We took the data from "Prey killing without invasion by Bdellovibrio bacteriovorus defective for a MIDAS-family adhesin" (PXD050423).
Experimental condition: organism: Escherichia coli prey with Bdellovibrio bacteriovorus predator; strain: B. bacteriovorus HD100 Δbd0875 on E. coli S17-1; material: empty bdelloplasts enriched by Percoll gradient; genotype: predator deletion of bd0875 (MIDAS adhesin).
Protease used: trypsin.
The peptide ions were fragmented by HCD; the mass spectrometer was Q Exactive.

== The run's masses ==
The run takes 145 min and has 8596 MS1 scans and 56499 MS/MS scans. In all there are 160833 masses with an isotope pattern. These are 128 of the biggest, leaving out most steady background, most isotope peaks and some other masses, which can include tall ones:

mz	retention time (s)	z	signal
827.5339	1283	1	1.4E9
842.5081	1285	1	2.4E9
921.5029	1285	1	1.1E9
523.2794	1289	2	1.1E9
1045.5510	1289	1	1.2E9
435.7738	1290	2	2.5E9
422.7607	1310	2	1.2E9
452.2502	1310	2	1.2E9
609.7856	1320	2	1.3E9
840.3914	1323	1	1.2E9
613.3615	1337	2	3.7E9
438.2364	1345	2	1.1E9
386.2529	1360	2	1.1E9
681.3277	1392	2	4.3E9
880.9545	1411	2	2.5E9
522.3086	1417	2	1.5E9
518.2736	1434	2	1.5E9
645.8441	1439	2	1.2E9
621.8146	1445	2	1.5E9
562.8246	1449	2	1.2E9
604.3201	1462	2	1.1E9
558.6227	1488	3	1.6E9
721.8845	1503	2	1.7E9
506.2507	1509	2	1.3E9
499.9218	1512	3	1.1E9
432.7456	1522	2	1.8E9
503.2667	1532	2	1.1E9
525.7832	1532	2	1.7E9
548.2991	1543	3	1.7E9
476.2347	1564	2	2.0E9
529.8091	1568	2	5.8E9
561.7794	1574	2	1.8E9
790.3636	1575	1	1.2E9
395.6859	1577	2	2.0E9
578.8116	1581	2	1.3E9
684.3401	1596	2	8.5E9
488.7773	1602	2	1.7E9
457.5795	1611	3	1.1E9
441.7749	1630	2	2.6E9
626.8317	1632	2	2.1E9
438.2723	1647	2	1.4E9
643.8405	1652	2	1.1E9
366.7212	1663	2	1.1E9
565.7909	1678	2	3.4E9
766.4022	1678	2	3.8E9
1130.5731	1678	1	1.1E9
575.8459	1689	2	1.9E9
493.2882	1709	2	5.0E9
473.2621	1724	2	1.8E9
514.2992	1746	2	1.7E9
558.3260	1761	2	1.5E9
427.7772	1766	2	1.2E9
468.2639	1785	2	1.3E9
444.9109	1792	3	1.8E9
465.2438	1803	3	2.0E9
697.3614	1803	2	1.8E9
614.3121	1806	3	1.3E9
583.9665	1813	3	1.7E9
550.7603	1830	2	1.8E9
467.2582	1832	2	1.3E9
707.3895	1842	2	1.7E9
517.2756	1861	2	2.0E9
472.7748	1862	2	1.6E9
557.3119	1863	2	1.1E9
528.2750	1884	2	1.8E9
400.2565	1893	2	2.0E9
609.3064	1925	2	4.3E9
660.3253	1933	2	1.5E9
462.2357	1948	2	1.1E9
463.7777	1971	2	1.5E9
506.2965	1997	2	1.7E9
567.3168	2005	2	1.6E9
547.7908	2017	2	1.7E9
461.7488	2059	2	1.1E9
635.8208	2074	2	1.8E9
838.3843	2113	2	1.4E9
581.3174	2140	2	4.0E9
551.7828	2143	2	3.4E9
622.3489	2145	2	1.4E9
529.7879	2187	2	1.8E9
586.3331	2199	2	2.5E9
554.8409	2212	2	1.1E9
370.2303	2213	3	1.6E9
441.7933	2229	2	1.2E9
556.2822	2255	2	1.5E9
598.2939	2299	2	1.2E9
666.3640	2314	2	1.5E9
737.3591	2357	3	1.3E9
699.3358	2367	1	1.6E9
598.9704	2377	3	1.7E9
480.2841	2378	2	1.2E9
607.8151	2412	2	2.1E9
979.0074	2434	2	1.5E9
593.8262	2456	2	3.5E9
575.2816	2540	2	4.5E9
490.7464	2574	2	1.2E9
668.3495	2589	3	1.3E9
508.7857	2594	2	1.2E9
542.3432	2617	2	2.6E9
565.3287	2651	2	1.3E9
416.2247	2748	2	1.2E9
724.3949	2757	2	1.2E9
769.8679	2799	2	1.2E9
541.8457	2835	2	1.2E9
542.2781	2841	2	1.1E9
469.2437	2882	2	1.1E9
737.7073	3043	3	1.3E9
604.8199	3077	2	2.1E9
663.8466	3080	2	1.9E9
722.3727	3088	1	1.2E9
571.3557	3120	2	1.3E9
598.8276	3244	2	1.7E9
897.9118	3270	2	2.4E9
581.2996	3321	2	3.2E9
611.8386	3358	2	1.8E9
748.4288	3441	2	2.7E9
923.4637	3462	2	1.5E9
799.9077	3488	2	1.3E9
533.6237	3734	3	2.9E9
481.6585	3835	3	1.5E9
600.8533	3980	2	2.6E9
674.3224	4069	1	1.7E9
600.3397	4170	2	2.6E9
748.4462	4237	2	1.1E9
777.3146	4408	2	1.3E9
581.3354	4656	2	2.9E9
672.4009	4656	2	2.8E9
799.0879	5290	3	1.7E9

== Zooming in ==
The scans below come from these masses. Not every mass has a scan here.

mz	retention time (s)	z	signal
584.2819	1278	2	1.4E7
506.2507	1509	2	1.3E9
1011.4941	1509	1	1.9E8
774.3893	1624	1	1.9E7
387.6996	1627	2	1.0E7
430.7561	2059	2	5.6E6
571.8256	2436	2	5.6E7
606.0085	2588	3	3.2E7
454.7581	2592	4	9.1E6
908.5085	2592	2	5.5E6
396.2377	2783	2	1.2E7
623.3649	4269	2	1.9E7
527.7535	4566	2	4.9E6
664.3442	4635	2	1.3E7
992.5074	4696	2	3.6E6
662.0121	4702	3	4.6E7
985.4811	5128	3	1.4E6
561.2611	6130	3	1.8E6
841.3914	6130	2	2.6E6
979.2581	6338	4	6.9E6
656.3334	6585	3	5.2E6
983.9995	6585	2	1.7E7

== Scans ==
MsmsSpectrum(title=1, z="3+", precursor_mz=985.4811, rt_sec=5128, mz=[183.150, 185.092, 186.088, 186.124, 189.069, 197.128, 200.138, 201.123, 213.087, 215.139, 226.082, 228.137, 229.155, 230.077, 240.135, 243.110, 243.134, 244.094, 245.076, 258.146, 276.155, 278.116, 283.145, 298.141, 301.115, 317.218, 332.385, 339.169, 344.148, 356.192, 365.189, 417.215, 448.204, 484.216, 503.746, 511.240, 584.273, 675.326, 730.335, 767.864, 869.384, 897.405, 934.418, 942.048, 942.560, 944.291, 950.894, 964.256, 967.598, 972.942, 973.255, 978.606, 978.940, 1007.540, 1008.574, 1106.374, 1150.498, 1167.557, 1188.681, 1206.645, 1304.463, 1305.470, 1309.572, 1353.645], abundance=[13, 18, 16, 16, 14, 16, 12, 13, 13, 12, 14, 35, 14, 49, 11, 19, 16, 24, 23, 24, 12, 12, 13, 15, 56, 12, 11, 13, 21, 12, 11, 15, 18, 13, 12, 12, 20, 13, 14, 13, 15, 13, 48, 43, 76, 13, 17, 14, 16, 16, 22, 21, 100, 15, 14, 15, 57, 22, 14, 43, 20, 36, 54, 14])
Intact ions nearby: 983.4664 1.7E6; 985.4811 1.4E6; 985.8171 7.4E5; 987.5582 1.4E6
Possible sequences:
  SLSLHLLNEAQNELELSEGSDDNEGIK | 90%
What each peak is: 317.218 [y3] | 675.326 [y6] | 934.418 [y9] | 1150.498 [y11] | 201.123 [b2] | 1007.540 [b9] | 1206.645 [b11]

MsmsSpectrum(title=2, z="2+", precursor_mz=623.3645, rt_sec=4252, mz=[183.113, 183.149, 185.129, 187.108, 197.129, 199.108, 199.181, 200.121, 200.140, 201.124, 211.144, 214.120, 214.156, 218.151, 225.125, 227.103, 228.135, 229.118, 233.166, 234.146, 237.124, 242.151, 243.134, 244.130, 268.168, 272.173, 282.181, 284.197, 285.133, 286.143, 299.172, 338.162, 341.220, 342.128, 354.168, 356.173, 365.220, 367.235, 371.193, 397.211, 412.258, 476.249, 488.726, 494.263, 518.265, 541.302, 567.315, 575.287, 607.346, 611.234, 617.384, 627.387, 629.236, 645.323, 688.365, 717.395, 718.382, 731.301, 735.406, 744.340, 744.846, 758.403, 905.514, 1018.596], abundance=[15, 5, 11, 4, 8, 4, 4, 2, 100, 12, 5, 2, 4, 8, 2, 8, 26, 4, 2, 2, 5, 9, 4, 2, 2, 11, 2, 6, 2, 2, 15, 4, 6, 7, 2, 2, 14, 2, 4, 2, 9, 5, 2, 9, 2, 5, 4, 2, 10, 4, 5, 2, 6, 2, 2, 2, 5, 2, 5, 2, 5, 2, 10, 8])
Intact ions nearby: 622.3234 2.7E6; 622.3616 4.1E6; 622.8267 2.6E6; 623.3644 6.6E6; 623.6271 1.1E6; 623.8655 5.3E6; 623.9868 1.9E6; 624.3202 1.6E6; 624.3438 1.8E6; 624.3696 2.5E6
Possible sequences:
  NIIGIQIEFAK | 99%
What each peak is: 218.151 [y2] | 365.220 [y3] | 494.263 [y4] | 607.346 [y5] | 735.406 [y6] | 905.514 [y8] | 1018.596 [y9] | 228.135 [b2] | 341.220 [b3] | 201.124 [y2-NH3] | 476.249 [y4-H2O] | 717.395 [y6-H2O] | 718.382 [y6-NH3] | 200.140 [a2] | 214.156 [int. IQ-CO] | 225.125 [int. IE-H2O] | 242.151 [int. IQ] | 243.134 [int. IE] | 284.197 [int. IIG] | 299.172 [int. GIQ] | 371.193 [int. QIE] | 412.258 [int. IGIQ] | 518.265 [int. QIEF]

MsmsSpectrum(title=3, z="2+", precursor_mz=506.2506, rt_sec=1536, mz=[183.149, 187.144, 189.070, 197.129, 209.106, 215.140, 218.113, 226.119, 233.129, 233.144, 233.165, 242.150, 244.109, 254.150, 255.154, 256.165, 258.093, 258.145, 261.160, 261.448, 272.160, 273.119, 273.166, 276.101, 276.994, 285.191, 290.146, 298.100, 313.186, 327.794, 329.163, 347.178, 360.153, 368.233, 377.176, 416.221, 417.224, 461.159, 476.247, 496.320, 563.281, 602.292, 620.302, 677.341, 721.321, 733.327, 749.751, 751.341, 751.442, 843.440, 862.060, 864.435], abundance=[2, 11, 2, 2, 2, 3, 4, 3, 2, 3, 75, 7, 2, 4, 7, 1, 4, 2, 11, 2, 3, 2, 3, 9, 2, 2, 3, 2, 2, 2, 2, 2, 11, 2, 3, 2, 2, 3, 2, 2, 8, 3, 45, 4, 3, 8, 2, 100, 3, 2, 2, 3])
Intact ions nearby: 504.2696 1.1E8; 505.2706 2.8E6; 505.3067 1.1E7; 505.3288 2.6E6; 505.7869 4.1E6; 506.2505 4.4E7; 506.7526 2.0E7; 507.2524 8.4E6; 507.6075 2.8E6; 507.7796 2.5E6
Possible sequences:
  FIMGSVSDR | 99%
What each peak is: 290.146 [y2] | 377.176 [y3] | 476.247 [y4] | 563.281 [y5] | 620.302 [y6] | 751.341 [y7] | 864.435 [y8] | 261.160 [b2] | 273.119 [y2-NH3] | 360.153 [y3-NH3] | 602.292 [y6-H2O] | 733.327 [y7-H2O] | 233.165 [a2] | 189.070 [int. MG] | 258.093 [int. MGS-H2O] | 276.101 [int. MGS]

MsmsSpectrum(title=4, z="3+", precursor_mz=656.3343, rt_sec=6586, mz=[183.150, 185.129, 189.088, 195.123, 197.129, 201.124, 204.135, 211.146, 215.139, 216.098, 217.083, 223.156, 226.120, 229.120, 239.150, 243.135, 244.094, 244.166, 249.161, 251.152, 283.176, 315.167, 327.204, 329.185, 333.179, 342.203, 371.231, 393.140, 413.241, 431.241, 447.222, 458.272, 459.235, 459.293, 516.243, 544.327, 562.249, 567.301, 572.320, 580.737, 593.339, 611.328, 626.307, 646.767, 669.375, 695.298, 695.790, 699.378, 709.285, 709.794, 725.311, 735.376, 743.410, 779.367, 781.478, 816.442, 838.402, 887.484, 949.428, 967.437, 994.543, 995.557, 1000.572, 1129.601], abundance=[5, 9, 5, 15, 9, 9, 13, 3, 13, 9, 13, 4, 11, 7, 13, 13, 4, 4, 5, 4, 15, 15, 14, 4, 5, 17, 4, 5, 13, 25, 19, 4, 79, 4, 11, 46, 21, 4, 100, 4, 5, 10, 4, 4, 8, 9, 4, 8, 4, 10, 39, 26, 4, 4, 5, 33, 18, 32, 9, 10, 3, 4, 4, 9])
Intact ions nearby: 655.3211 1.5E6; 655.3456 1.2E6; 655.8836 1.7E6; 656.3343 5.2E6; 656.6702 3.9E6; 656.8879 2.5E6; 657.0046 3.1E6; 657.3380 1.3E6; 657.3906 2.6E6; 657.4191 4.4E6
Possible sequences:
  [Gln->pyro-Glu]-QPLHIPFAIELYDNEGK | 99%
What each peak is: 204.135 [y2] | 333.179 [y3] | 447.222 [y4] | 562.249 [y5] | 725.311 [y6] | 838.402 [y7] | 967.437 [y8] | 459.235 [b4] | 572.320 [b5] | 669.375 [b6] | 816.442 [b7] | 887.484 [b8] | 1000.572 [b9] | 1129.601 [b10] | 315.167 [y3-H2O] | 949.428 [y8-H2O] | 431.241 [a4] | 544.327 [a5] | 183.150 [int. PL-CO] | 185.129 [int. AI] | 211.146 [int. PL] | 215.139 [int. IE-CO] | 216.098 [int. NE-CO] | 223.156 [int. LH-CO] | 243.135 [int. IE] | 244.094 [int. NE] | 251.152 [int. LH] | 393.140 [int. YDN]

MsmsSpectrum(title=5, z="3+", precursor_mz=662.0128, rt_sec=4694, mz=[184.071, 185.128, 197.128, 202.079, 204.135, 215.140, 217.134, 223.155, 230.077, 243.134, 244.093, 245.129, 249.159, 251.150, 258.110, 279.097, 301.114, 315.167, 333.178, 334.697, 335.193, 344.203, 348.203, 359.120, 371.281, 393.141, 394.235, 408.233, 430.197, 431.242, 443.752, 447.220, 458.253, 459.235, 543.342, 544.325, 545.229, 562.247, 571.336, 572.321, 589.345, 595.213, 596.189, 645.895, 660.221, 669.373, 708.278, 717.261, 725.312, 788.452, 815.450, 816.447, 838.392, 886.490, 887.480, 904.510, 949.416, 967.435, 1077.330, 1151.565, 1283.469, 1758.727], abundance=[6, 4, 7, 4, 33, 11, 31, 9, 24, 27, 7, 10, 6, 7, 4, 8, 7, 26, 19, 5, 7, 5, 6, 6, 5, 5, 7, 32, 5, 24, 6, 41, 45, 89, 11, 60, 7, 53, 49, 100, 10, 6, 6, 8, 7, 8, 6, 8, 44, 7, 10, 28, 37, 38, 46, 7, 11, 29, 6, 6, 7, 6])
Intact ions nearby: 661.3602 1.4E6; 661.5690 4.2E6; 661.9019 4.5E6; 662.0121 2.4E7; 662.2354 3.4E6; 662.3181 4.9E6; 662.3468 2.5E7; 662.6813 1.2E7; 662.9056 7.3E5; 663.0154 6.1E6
Against scan 4, this peptide measures about 17.04 Da heavier. The peaks in common include that scan's y2, y3, y4, y5, y6, y7 and y8. Shifted by that mass: scan 4's b5 to 589.345, b8 to 904.510.
Possible sequences:
  QPLHIPFAIELYDNEGK | 99%
What each peak is: 204.135 [y2] | 333.178 [y3] | 447.220 [y4] | 562.247 [y5] | 725.312 [y6] | 838.392 [y7] | 967.435 [y8] | 1151.565 [y10] | 589.345 [b5] | 904.510 [b8] | 315.167 [y3-H2O] | 430.197 [y4-NH3] | 708.278 [y6-NH3] | 949.416 [y8-H2O] | 458.253 [b4-H2O] | 459.235 [b4-NH3] | 571.336 [b5-H2O] | 572.321 [b5-NH3] | 669.373 [b6-NH3] | 334.697 [b6-H2O++] | 335.193 [b6-NH3++] | 815.450 [b7-H2O] | 816.447 [b7-NH3] | 408.233 [b7-H2O++] | 886.490 [b8-H2O] | 887.480 [b8-NH3] | 443.752 [b8-H2O++] | 185.128 [int. AI] | 215.140 [int. IE-CO] | 217.134 [int. PF-CO] | 223.155 [int. LH-CO] | 230.077 [int. DN] | 243.134 [int. IE] | 244.093 [int. NE] | 245.129 [int. PF] | 251.150 [int. LH] | 279.097 [int. YD] | 301.114 [int. NEG] | 348.203 [int. PLH] | 359.120 [int. DNE] | 393.141 [int. YDN]

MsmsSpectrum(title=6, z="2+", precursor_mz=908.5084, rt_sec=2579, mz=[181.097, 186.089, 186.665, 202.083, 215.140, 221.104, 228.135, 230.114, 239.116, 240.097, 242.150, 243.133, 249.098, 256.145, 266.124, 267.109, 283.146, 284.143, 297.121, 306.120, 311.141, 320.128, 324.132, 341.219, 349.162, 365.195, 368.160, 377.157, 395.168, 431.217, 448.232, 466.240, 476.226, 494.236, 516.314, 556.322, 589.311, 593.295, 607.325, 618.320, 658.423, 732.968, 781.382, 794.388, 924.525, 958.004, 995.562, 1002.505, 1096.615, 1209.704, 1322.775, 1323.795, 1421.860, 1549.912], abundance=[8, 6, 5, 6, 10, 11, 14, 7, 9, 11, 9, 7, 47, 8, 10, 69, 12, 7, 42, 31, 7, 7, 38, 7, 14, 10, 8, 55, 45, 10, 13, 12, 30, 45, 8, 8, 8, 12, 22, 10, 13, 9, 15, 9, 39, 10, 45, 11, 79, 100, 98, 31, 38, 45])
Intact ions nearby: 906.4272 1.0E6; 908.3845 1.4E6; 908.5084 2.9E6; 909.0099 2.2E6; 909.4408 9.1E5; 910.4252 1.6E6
Possible sequences:
  EHGAVILTAHEVTGLIR | 99%
What each peak is: 658.423 [y6] | 924.525 [y8] | 995.562 [y9] | 1096.615 [y10] | 1209.704 [y11] | 1322.775 [y12] | 1421.860 [y13] | 1549.912 [y15] | 267.109 [b2] | 324.132 [b3] | 395.168 [b4] | 494.236 [b5] | 607.325 [b6] | 249.098 [b2-H2O] | 306.120 [b3-H2O] | 377.157 [b4-H2O] | 476.226 [b5-H2O] | 589.311 [b6-H2O] | 239.116 [a2] | 466.240 [a5] | 215.140 [int. LT] | 228.135 [int. GAV] | 266.124 [int. HGA] | 341.219 [int. GAVI] | 365.195 [int. HGAV]

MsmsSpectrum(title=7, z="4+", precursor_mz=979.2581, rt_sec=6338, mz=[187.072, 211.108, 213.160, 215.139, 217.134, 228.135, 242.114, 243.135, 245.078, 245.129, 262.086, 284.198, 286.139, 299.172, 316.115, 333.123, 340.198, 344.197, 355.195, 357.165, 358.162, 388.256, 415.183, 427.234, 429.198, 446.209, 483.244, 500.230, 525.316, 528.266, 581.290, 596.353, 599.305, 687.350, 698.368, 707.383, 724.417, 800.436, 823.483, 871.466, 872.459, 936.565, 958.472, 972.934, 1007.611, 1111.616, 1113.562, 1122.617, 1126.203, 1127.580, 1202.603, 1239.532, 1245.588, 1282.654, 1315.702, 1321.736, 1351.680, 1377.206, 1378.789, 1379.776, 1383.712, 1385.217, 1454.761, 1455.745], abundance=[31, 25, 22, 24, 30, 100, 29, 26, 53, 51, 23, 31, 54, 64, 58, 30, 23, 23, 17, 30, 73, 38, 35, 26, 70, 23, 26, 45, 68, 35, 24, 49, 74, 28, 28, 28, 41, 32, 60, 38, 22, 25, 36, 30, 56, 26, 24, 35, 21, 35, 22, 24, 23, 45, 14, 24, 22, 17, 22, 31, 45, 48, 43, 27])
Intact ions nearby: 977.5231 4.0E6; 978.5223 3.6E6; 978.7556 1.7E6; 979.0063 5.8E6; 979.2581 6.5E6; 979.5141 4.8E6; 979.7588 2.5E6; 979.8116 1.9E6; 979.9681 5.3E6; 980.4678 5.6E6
Possible sequences:
  VADELAVITC[Carbamidomethyl]APFVTAPNKFEALATC[Carbamidomethyl]DALVQAHGALK picked at isotope +2 | 99%
What each peak is: 388.256 [y4] | 525.316 [y5] | 596.353 [y6] | 724.417 [y7] | 823.483 [y8] | 936.565 [y9] | 1007.611 [y10] | 1122.617 [y11] | 1282.654 [y12] | 1383.712 [y13] | 1454.761 [y14] | 1127.580 [y21++] | 1385.217 [y26++] | 286.139 [b3] | 415.183 [b4] | 528.266 [b5] | 599.305 [b6] | 698.368 [b7] | 1315.702 [b25++] | 707.383 [y7-NH3] | 581.290 [b6-H2O] | 284.198 [int. LAV] | 299.172 [int. VQA] | 316.115 [int. ADE] | 333.123 [int. TC[Carbamidomethyl]A] | 340.198 [int. PNK] | 344.197 [int. PFV] | 358.162 [int. DEL] | 429.198 [int. ADEL] | 446.209 [int. ITC[Carbamidomethyl]A] | 687.350 [int. PNKFEA]

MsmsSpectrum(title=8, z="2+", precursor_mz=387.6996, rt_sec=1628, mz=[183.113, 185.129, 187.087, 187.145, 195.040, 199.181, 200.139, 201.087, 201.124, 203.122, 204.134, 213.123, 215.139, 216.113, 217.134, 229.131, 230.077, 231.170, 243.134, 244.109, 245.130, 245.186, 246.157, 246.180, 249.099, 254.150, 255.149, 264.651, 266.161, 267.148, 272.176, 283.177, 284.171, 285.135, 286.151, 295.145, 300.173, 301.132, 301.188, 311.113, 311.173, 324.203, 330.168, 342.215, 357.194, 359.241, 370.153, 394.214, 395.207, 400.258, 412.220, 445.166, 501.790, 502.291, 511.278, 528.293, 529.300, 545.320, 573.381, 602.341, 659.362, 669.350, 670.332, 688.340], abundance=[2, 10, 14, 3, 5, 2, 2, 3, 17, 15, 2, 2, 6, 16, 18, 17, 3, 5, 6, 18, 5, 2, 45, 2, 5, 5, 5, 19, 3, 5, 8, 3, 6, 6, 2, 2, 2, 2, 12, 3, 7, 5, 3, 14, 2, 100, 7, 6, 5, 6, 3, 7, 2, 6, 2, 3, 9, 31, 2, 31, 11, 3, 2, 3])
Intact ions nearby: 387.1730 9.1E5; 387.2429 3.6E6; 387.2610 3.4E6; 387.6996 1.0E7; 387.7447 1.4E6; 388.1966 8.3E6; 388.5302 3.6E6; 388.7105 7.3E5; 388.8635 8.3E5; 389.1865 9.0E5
Possible sequences:
  DGGWLAR | 99%
What each peak is: 246.157 [y2] | 359.241 [y3] | 545.320 [y4] | 602.341 [y5] | 659.362 [y6] | 230.077 [b3] | 229.131 [y2-NH3] | 342.215 [y3-NH3] | 528.293 [y4-NH3] | 264.651 [y4-NH3++] | 185.129 [int. LA] | 216.113 [int. GW-CO] | 244.109 [int. GW] | 272.176 [int. WL-CO] | 300.173 [int. WL] | 301.132 [int. GGW] | 357.194 [int. GWL]

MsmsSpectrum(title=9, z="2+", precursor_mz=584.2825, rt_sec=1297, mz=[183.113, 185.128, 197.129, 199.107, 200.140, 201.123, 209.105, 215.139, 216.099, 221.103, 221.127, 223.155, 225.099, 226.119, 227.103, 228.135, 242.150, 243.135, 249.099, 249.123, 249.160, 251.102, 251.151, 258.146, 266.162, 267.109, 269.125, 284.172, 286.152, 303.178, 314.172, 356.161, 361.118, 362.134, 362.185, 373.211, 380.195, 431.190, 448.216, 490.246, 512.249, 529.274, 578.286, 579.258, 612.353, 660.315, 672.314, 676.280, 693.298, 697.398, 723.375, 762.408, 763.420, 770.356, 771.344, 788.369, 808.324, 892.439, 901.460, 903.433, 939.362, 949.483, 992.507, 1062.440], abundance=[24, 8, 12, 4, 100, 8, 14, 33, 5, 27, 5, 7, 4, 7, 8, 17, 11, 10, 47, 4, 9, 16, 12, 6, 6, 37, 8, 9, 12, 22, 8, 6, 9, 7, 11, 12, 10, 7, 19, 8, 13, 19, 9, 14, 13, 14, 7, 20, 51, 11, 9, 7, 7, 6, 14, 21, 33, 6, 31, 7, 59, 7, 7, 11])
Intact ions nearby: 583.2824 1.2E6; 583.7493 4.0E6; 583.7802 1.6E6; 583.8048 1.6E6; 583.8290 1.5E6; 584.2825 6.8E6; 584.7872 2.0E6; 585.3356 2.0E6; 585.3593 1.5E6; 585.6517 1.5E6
Possible sequences:
  EHLQMPEQR | 99%
What each peak is: 303.178 [y2] | 529.274 [y4] | 660.315 [y5] | 788.369 [y6] | 901.460 [y7] | 267.109 [b2] | 380.195 [b3] | 286.152 [y2-NH3] | 512.249 [y4-NH3] | 770.356 [y6-H2O] | 771.344 [y6-NH3] | 249.099 [b2-H2O] | 362.185 [b3-H2O] | 490.246 [b4-H2O]

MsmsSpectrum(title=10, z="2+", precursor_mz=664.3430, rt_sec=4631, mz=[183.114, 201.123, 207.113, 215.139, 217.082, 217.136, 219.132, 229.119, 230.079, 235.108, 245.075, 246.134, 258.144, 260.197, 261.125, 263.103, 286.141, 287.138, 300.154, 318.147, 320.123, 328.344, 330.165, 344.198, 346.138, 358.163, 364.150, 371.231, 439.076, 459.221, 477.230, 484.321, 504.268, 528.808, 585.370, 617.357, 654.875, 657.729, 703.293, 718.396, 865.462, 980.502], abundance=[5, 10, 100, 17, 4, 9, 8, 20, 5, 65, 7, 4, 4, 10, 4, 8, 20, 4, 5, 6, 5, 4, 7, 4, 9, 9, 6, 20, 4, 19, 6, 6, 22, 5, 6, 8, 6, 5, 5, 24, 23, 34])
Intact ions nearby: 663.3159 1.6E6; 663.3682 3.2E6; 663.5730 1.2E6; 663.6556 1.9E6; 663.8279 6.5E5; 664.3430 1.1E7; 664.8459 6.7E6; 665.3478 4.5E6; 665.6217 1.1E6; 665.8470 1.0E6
Possible sequences:
  YAIDFTLDEIK | 99%
What each peak is: 260.197 [y2] | 504.268 [y4] | 617.357 [y5] | 718.396 [y6] | 865.462 [y7] | 980.502 [y8] | 235.108 [b2] | 371.231 [y3-H2O] | 207.113 [a2] | 201.123 [int. ID-CO] | 215.139 [int. TL] | 229.119 [int. ID] | 263.103 [int. DF] | 300.154 [int. AID] | 330.165 [int. TLD] | 346.138 [int. DFT-H2O] | 358.163 [int. LDE] | 364.150 [int. DFT]

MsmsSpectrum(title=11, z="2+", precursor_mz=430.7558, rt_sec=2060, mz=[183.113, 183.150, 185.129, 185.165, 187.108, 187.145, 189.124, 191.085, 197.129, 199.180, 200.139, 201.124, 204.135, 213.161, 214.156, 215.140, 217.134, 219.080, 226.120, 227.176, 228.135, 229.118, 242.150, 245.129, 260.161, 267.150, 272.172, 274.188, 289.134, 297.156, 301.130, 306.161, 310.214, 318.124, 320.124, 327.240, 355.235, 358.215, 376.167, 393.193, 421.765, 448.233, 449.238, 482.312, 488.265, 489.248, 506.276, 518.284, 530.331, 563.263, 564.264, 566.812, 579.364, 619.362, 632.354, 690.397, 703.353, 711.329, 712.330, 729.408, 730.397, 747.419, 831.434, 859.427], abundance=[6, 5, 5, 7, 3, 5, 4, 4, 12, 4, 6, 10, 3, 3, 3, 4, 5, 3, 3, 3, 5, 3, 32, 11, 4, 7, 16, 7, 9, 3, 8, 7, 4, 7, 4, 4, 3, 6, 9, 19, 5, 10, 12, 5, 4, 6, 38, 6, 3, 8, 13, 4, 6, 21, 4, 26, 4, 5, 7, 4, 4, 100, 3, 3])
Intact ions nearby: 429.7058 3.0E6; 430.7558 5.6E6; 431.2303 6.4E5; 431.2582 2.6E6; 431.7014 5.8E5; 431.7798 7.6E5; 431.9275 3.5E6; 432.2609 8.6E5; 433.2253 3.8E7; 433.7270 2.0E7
Possible sequences:
  IGALLSMR | 99%
What each peak is: 306.161 [y2] | 393.193 [y3] | 506.276 [y4] | 619.362 [y5] | 690.397 [y6] | 747.419 [y7] | 242.150 [b3] | 355.235 [b4] | 289.134 [y2-NH3] | 376.167 [y3-NH3] | 488.265 [y4-H2O] | 489.248 [y4-NH3] | 245.129 [y4-NH3++] | 729.408 [y7-H2O] | 730.397 [y7-NH3] | 214.156 [a3] | 327.240 [a4] | 183.113 [int. LS-H2O] | 185.129 [int. AL] | 191.085 [int. SM-CO] | 199.180 [int. LL-CO] | 201.124 [int. LS] | 219.080 [int. SM] | 227.176 [int. LL]

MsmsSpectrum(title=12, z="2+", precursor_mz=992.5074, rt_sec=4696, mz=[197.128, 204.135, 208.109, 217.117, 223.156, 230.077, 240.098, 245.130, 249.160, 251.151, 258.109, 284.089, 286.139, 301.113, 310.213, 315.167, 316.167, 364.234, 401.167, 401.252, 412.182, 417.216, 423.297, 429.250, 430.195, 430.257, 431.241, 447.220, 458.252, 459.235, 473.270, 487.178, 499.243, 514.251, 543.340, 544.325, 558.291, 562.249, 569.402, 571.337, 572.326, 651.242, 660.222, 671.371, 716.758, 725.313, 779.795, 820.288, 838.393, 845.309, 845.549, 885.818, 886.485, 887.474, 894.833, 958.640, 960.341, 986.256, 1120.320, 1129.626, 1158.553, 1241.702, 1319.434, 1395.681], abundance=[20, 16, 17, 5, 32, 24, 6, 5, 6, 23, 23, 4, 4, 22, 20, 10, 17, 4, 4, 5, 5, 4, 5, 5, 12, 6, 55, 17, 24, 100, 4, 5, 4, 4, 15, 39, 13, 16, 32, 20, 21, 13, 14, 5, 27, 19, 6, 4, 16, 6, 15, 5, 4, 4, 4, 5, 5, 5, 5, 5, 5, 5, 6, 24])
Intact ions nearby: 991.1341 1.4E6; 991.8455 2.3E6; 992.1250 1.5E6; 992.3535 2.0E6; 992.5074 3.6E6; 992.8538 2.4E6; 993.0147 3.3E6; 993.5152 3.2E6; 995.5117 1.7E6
Same neutral mass as scan 5, at another charge and at about the same time. Recurring here: scan 5's y2, y4, y5, y6 and y7.
Possible sequences:
  QPLHIPFAIELYDNEGK | 90%
What each peak is: 204.135 [y2] | 447.220 [y4] | 562.249 [y5] | 725.313 [y6] | 838.393 [y7] | 1395.681 [y12] | 315.167 [y3-H2O] | 430.195 [y4-NH3] | 208.109 [b2-H2O] | 458.252 [b4-H2O] | 459.235 [b4-NH3] | 571.337 [b5-H2O] | 572.326 [b5-NH3] | 887.474 [b8-NH3] | 1241.702 [b11-H2O] | 301.113 [int. NEG] | 316.167 [int. PFA] | 364.234 [int. LHI] | 429.250 [int. IPFA] | 558.291 [int. PFAIE]

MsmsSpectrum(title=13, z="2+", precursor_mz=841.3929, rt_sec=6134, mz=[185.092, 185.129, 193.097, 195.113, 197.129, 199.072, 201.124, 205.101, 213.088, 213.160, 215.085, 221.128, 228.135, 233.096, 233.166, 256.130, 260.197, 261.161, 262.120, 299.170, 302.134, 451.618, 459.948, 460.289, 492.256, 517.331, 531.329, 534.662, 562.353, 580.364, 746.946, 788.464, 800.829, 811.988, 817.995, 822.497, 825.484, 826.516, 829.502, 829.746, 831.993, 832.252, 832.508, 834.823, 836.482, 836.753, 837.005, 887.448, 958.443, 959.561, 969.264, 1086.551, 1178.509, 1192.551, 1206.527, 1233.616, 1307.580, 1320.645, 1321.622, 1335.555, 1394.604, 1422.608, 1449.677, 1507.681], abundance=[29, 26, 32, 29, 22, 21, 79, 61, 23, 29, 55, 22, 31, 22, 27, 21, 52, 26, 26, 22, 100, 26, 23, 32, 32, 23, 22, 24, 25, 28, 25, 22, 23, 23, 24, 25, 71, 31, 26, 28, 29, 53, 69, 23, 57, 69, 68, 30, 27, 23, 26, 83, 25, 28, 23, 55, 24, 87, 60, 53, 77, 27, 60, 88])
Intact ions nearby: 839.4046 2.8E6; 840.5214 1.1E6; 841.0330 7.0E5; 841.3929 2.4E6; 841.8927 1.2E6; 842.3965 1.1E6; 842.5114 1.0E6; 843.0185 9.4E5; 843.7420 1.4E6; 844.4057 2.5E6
Possible sequences:
  MTESFAQLFEESLK + a sodium ion in place of a proton (+21.982 Da) (site open) | 90%
What each peak is: 260.197 [y2] | 887.448 [y7] | 1086.551 [y9] | 1233.616 [y10] | 1320.645 [y11] | 1449.677 [y12] | 233.096 [b2] | 1206.527 [b10] | 1335.555 [b11] | 1422.608 [b12] | 215.085 [b2-H2O] | 205.101 [a2]

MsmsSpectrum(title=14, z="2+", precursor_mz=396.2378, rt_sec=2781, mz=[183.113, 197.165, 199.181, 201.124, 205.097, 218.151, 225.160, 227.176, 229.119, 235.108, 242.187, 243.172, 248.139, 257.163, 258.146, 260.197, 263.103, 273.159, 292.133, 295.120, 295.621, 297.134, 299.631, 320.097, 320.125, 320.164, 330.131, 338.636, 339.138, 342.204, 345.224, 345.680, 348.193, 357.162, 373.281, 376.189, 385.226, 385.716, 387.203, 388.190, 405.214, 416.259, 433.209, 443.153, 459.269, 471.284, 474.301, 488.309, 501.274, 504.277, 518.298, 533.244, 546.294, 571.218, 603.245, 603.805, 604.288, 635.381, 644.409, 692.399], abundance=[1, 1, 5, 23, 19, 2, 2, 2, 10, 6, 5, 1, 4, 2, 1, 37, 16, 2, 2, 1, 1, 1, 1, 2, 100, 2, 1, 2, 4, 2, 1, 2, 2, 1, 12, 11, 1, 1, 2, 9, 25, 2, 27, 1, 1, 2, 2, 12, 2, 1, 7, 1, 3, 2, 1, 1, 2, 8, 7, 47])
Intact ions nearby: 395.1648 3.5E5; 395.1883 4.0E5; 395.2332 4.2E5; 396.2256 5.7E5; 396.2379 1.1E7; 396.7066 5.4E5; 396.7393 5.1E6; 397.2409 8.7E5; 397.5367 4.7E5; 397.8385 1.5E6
Possible sequences:
  VGFDILK | 90%
What each peak is: 260.197 [y2] | 373.281 [y3] | 488.309 [y4] | 635.381 [y5] | 692.399 [y6] | 242.187 [y2-H2O] | 243.172 [y2-NH3] | 471.284 [y4-NH3] | 320.125 [int. GFD] | 342.204 [int. DIL] | 376.189 [int. FDI] | 433.209 [int. GFDI]

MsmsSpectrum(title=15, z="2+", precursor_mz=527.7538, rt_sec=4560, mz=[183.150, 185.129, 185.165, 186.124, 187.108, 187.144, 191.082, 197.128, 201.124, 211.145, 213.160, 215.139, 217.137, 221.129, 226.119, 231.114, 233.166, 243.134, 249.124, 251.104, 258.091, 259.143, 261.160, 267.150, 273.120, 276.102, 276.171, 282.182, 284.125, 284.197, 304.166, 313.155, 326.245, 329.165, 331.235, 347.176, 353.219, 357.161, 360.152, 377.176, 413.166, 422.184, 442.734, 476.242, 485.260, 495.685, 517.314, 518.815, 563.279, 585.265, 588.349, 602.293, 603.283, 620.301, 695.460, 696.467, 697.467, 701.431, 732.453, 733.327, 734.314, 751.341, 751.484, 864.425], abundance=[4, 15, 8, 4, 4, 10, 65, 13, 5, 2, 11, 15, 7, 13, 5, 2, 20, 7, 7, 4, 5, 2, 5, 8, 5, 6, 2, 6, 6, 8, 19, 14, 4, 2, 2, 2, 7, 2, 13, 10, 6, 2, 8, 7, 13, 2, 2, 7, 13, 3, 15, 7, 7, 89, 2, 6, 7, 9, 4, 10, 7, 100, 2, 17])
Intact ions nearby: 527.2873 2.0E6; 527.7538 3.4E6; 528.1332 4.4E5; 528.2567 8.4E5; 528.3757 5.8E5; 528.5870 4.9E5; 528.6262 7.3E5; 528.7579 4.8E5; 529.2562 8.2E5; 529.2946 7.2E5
Against scan 3, the neutral mass is about 43.01 Da heavier. The peaks in common include that scan's y3, y4, y5, y6, y7 and y8. Shifted by that mass: scan 3's b2 to 304.166.
Possible sequences:
  [Carbamyl]-FIMGSVSDR | 90%
What each peak is: 377.176 [y3] | 476.242 [y4] | 563.279 [y5] | 620.301 [y6] | 751.341 [y7] | 864.425 [y8] | 191.082 [b1] | 304.166 [b2] | 273.120 [y2-NH3] | 360.152 [y3-NH3] | 602.293 [y6-H2O] | 733.327 [y7-H2O] | 734.314 [y7-NH3] | 276.171 [a2] | 187.108 [int. SV] | 258.091 [int. MGS-H2O] | 276.102 [int. MGS]

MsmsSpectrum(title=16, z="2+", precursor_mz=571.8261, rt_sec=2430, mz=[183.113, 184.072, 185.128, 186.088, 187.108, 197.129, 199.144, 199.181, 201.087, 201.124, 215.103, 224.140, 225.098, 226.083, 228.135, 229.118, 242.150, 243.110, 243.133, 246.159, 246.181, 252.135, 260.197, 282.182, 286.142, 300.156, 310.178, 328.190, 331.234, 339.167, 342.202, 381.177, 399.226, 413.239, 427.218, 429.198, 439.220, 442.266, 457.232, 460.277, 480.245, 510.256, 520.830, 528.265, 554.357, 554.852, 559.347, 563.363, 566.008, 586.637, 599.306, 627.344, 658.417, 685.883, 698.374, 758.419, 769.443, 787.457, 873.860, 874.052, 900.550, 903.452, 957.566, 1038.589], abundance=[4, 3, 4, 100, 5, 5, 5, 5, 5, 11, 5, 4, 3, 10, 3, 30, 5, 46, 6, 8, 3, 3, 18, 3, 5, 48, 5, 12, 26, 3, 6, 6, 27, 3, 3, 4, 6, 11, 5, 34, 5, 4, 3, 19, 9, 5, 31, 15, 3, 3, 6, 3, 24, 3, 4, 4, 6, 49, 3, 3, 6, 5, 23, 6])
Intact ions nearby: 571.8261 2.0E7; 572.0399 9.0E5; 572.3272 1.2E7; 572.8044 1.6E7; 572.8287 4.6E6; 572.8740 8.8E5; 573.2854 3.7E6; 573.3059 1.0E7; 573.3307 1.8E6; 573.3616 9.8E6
Possible sequences:
  NAGIEVVEALK | 99%
What each peak is: 260.197 [y2] | 331.234 [y3] | 460.277 [y4] | 559.347 [y5] | 658.417 [y6] | 787.457 [y7] | 900.550 [y8] | 957.566 [y9] | 186.088 [b2] | 243.110 [b3] | 442.266 [y4-H2O] | 769.443 [y7-H2O] | 225.098 [b3-H2O] | 226.083 [b3-NH3] | 339.167 [b4-NH3] | 185.128 [int. AL] | 199.144 [int. VV] | 201.087 [int. EA] | 201.124 [int. EV-CO] | 229.118 [int. EV] | 242.150 [int. AGI] | 243.133 [int. IE] | 300.156 [int. GIE] | 310.178 [int. EVV-H2O] | 328.190 [int. EVV] | 342.202 [int. IEV] | 399.226 [int. GIEV] | 413.239 [int. VEAL] | 457.232 [int. EVVE]

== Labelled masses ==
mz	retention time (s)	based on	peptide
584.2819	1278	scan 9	EHLQMPEQR
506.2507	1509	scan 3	FIMGSVSDR
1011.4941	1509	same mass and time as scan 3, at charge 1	FIMGSVSDR
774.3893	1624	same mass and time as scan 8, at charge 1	DGGWLAR
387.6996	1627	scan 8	DGGWLAR
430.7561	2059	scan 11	IGALLSMR
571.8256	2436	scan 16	NAGIEVVEALK
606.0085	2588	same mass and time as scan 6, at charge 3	EHGAVILTAHEVTGLIR
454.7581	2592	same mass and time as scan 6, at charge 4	EHGAVILTAHEVTGLIR
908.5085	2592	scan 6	EHGAVILTAHEVTGLIR
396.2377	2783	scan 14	VGFDILK
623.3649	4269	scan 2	NIIGIQIEFAK
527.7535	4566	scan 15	[Carbamyl]-FIMGSVSDR
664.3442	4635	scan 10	YAIDFTLDEIK
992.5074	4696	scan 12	QPLHIPFAIELYDNEGK
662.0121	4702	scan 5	QPLHIPFAIELYDNEGK
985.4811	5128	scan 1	SLSLHLLNEAQNELELSEGSDDNEGIK
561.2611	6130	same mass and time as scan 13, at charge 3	MTESFAQLFEESLK with a sodium ion in place of a proton (+21.982 Da) (unlocalised)
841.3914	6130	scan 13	MTESFAQLFEESLK with a sodium ion in place of a proton (+21.982 Da) (unlocalised)
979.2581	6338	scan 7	VADELAVITC[Carbamidomethyl]APFVTAPNKFEALATC[Carbamidomethyl]DALVQAHGALK picked at isotope +2
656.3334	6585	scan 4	[Gln->pyro-Glu]-QPLHIPFAIELYDNEGK
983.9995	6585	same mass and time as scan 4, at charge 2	[Gln->pyro-Glu]-QPLHIPFAIELYDNEGK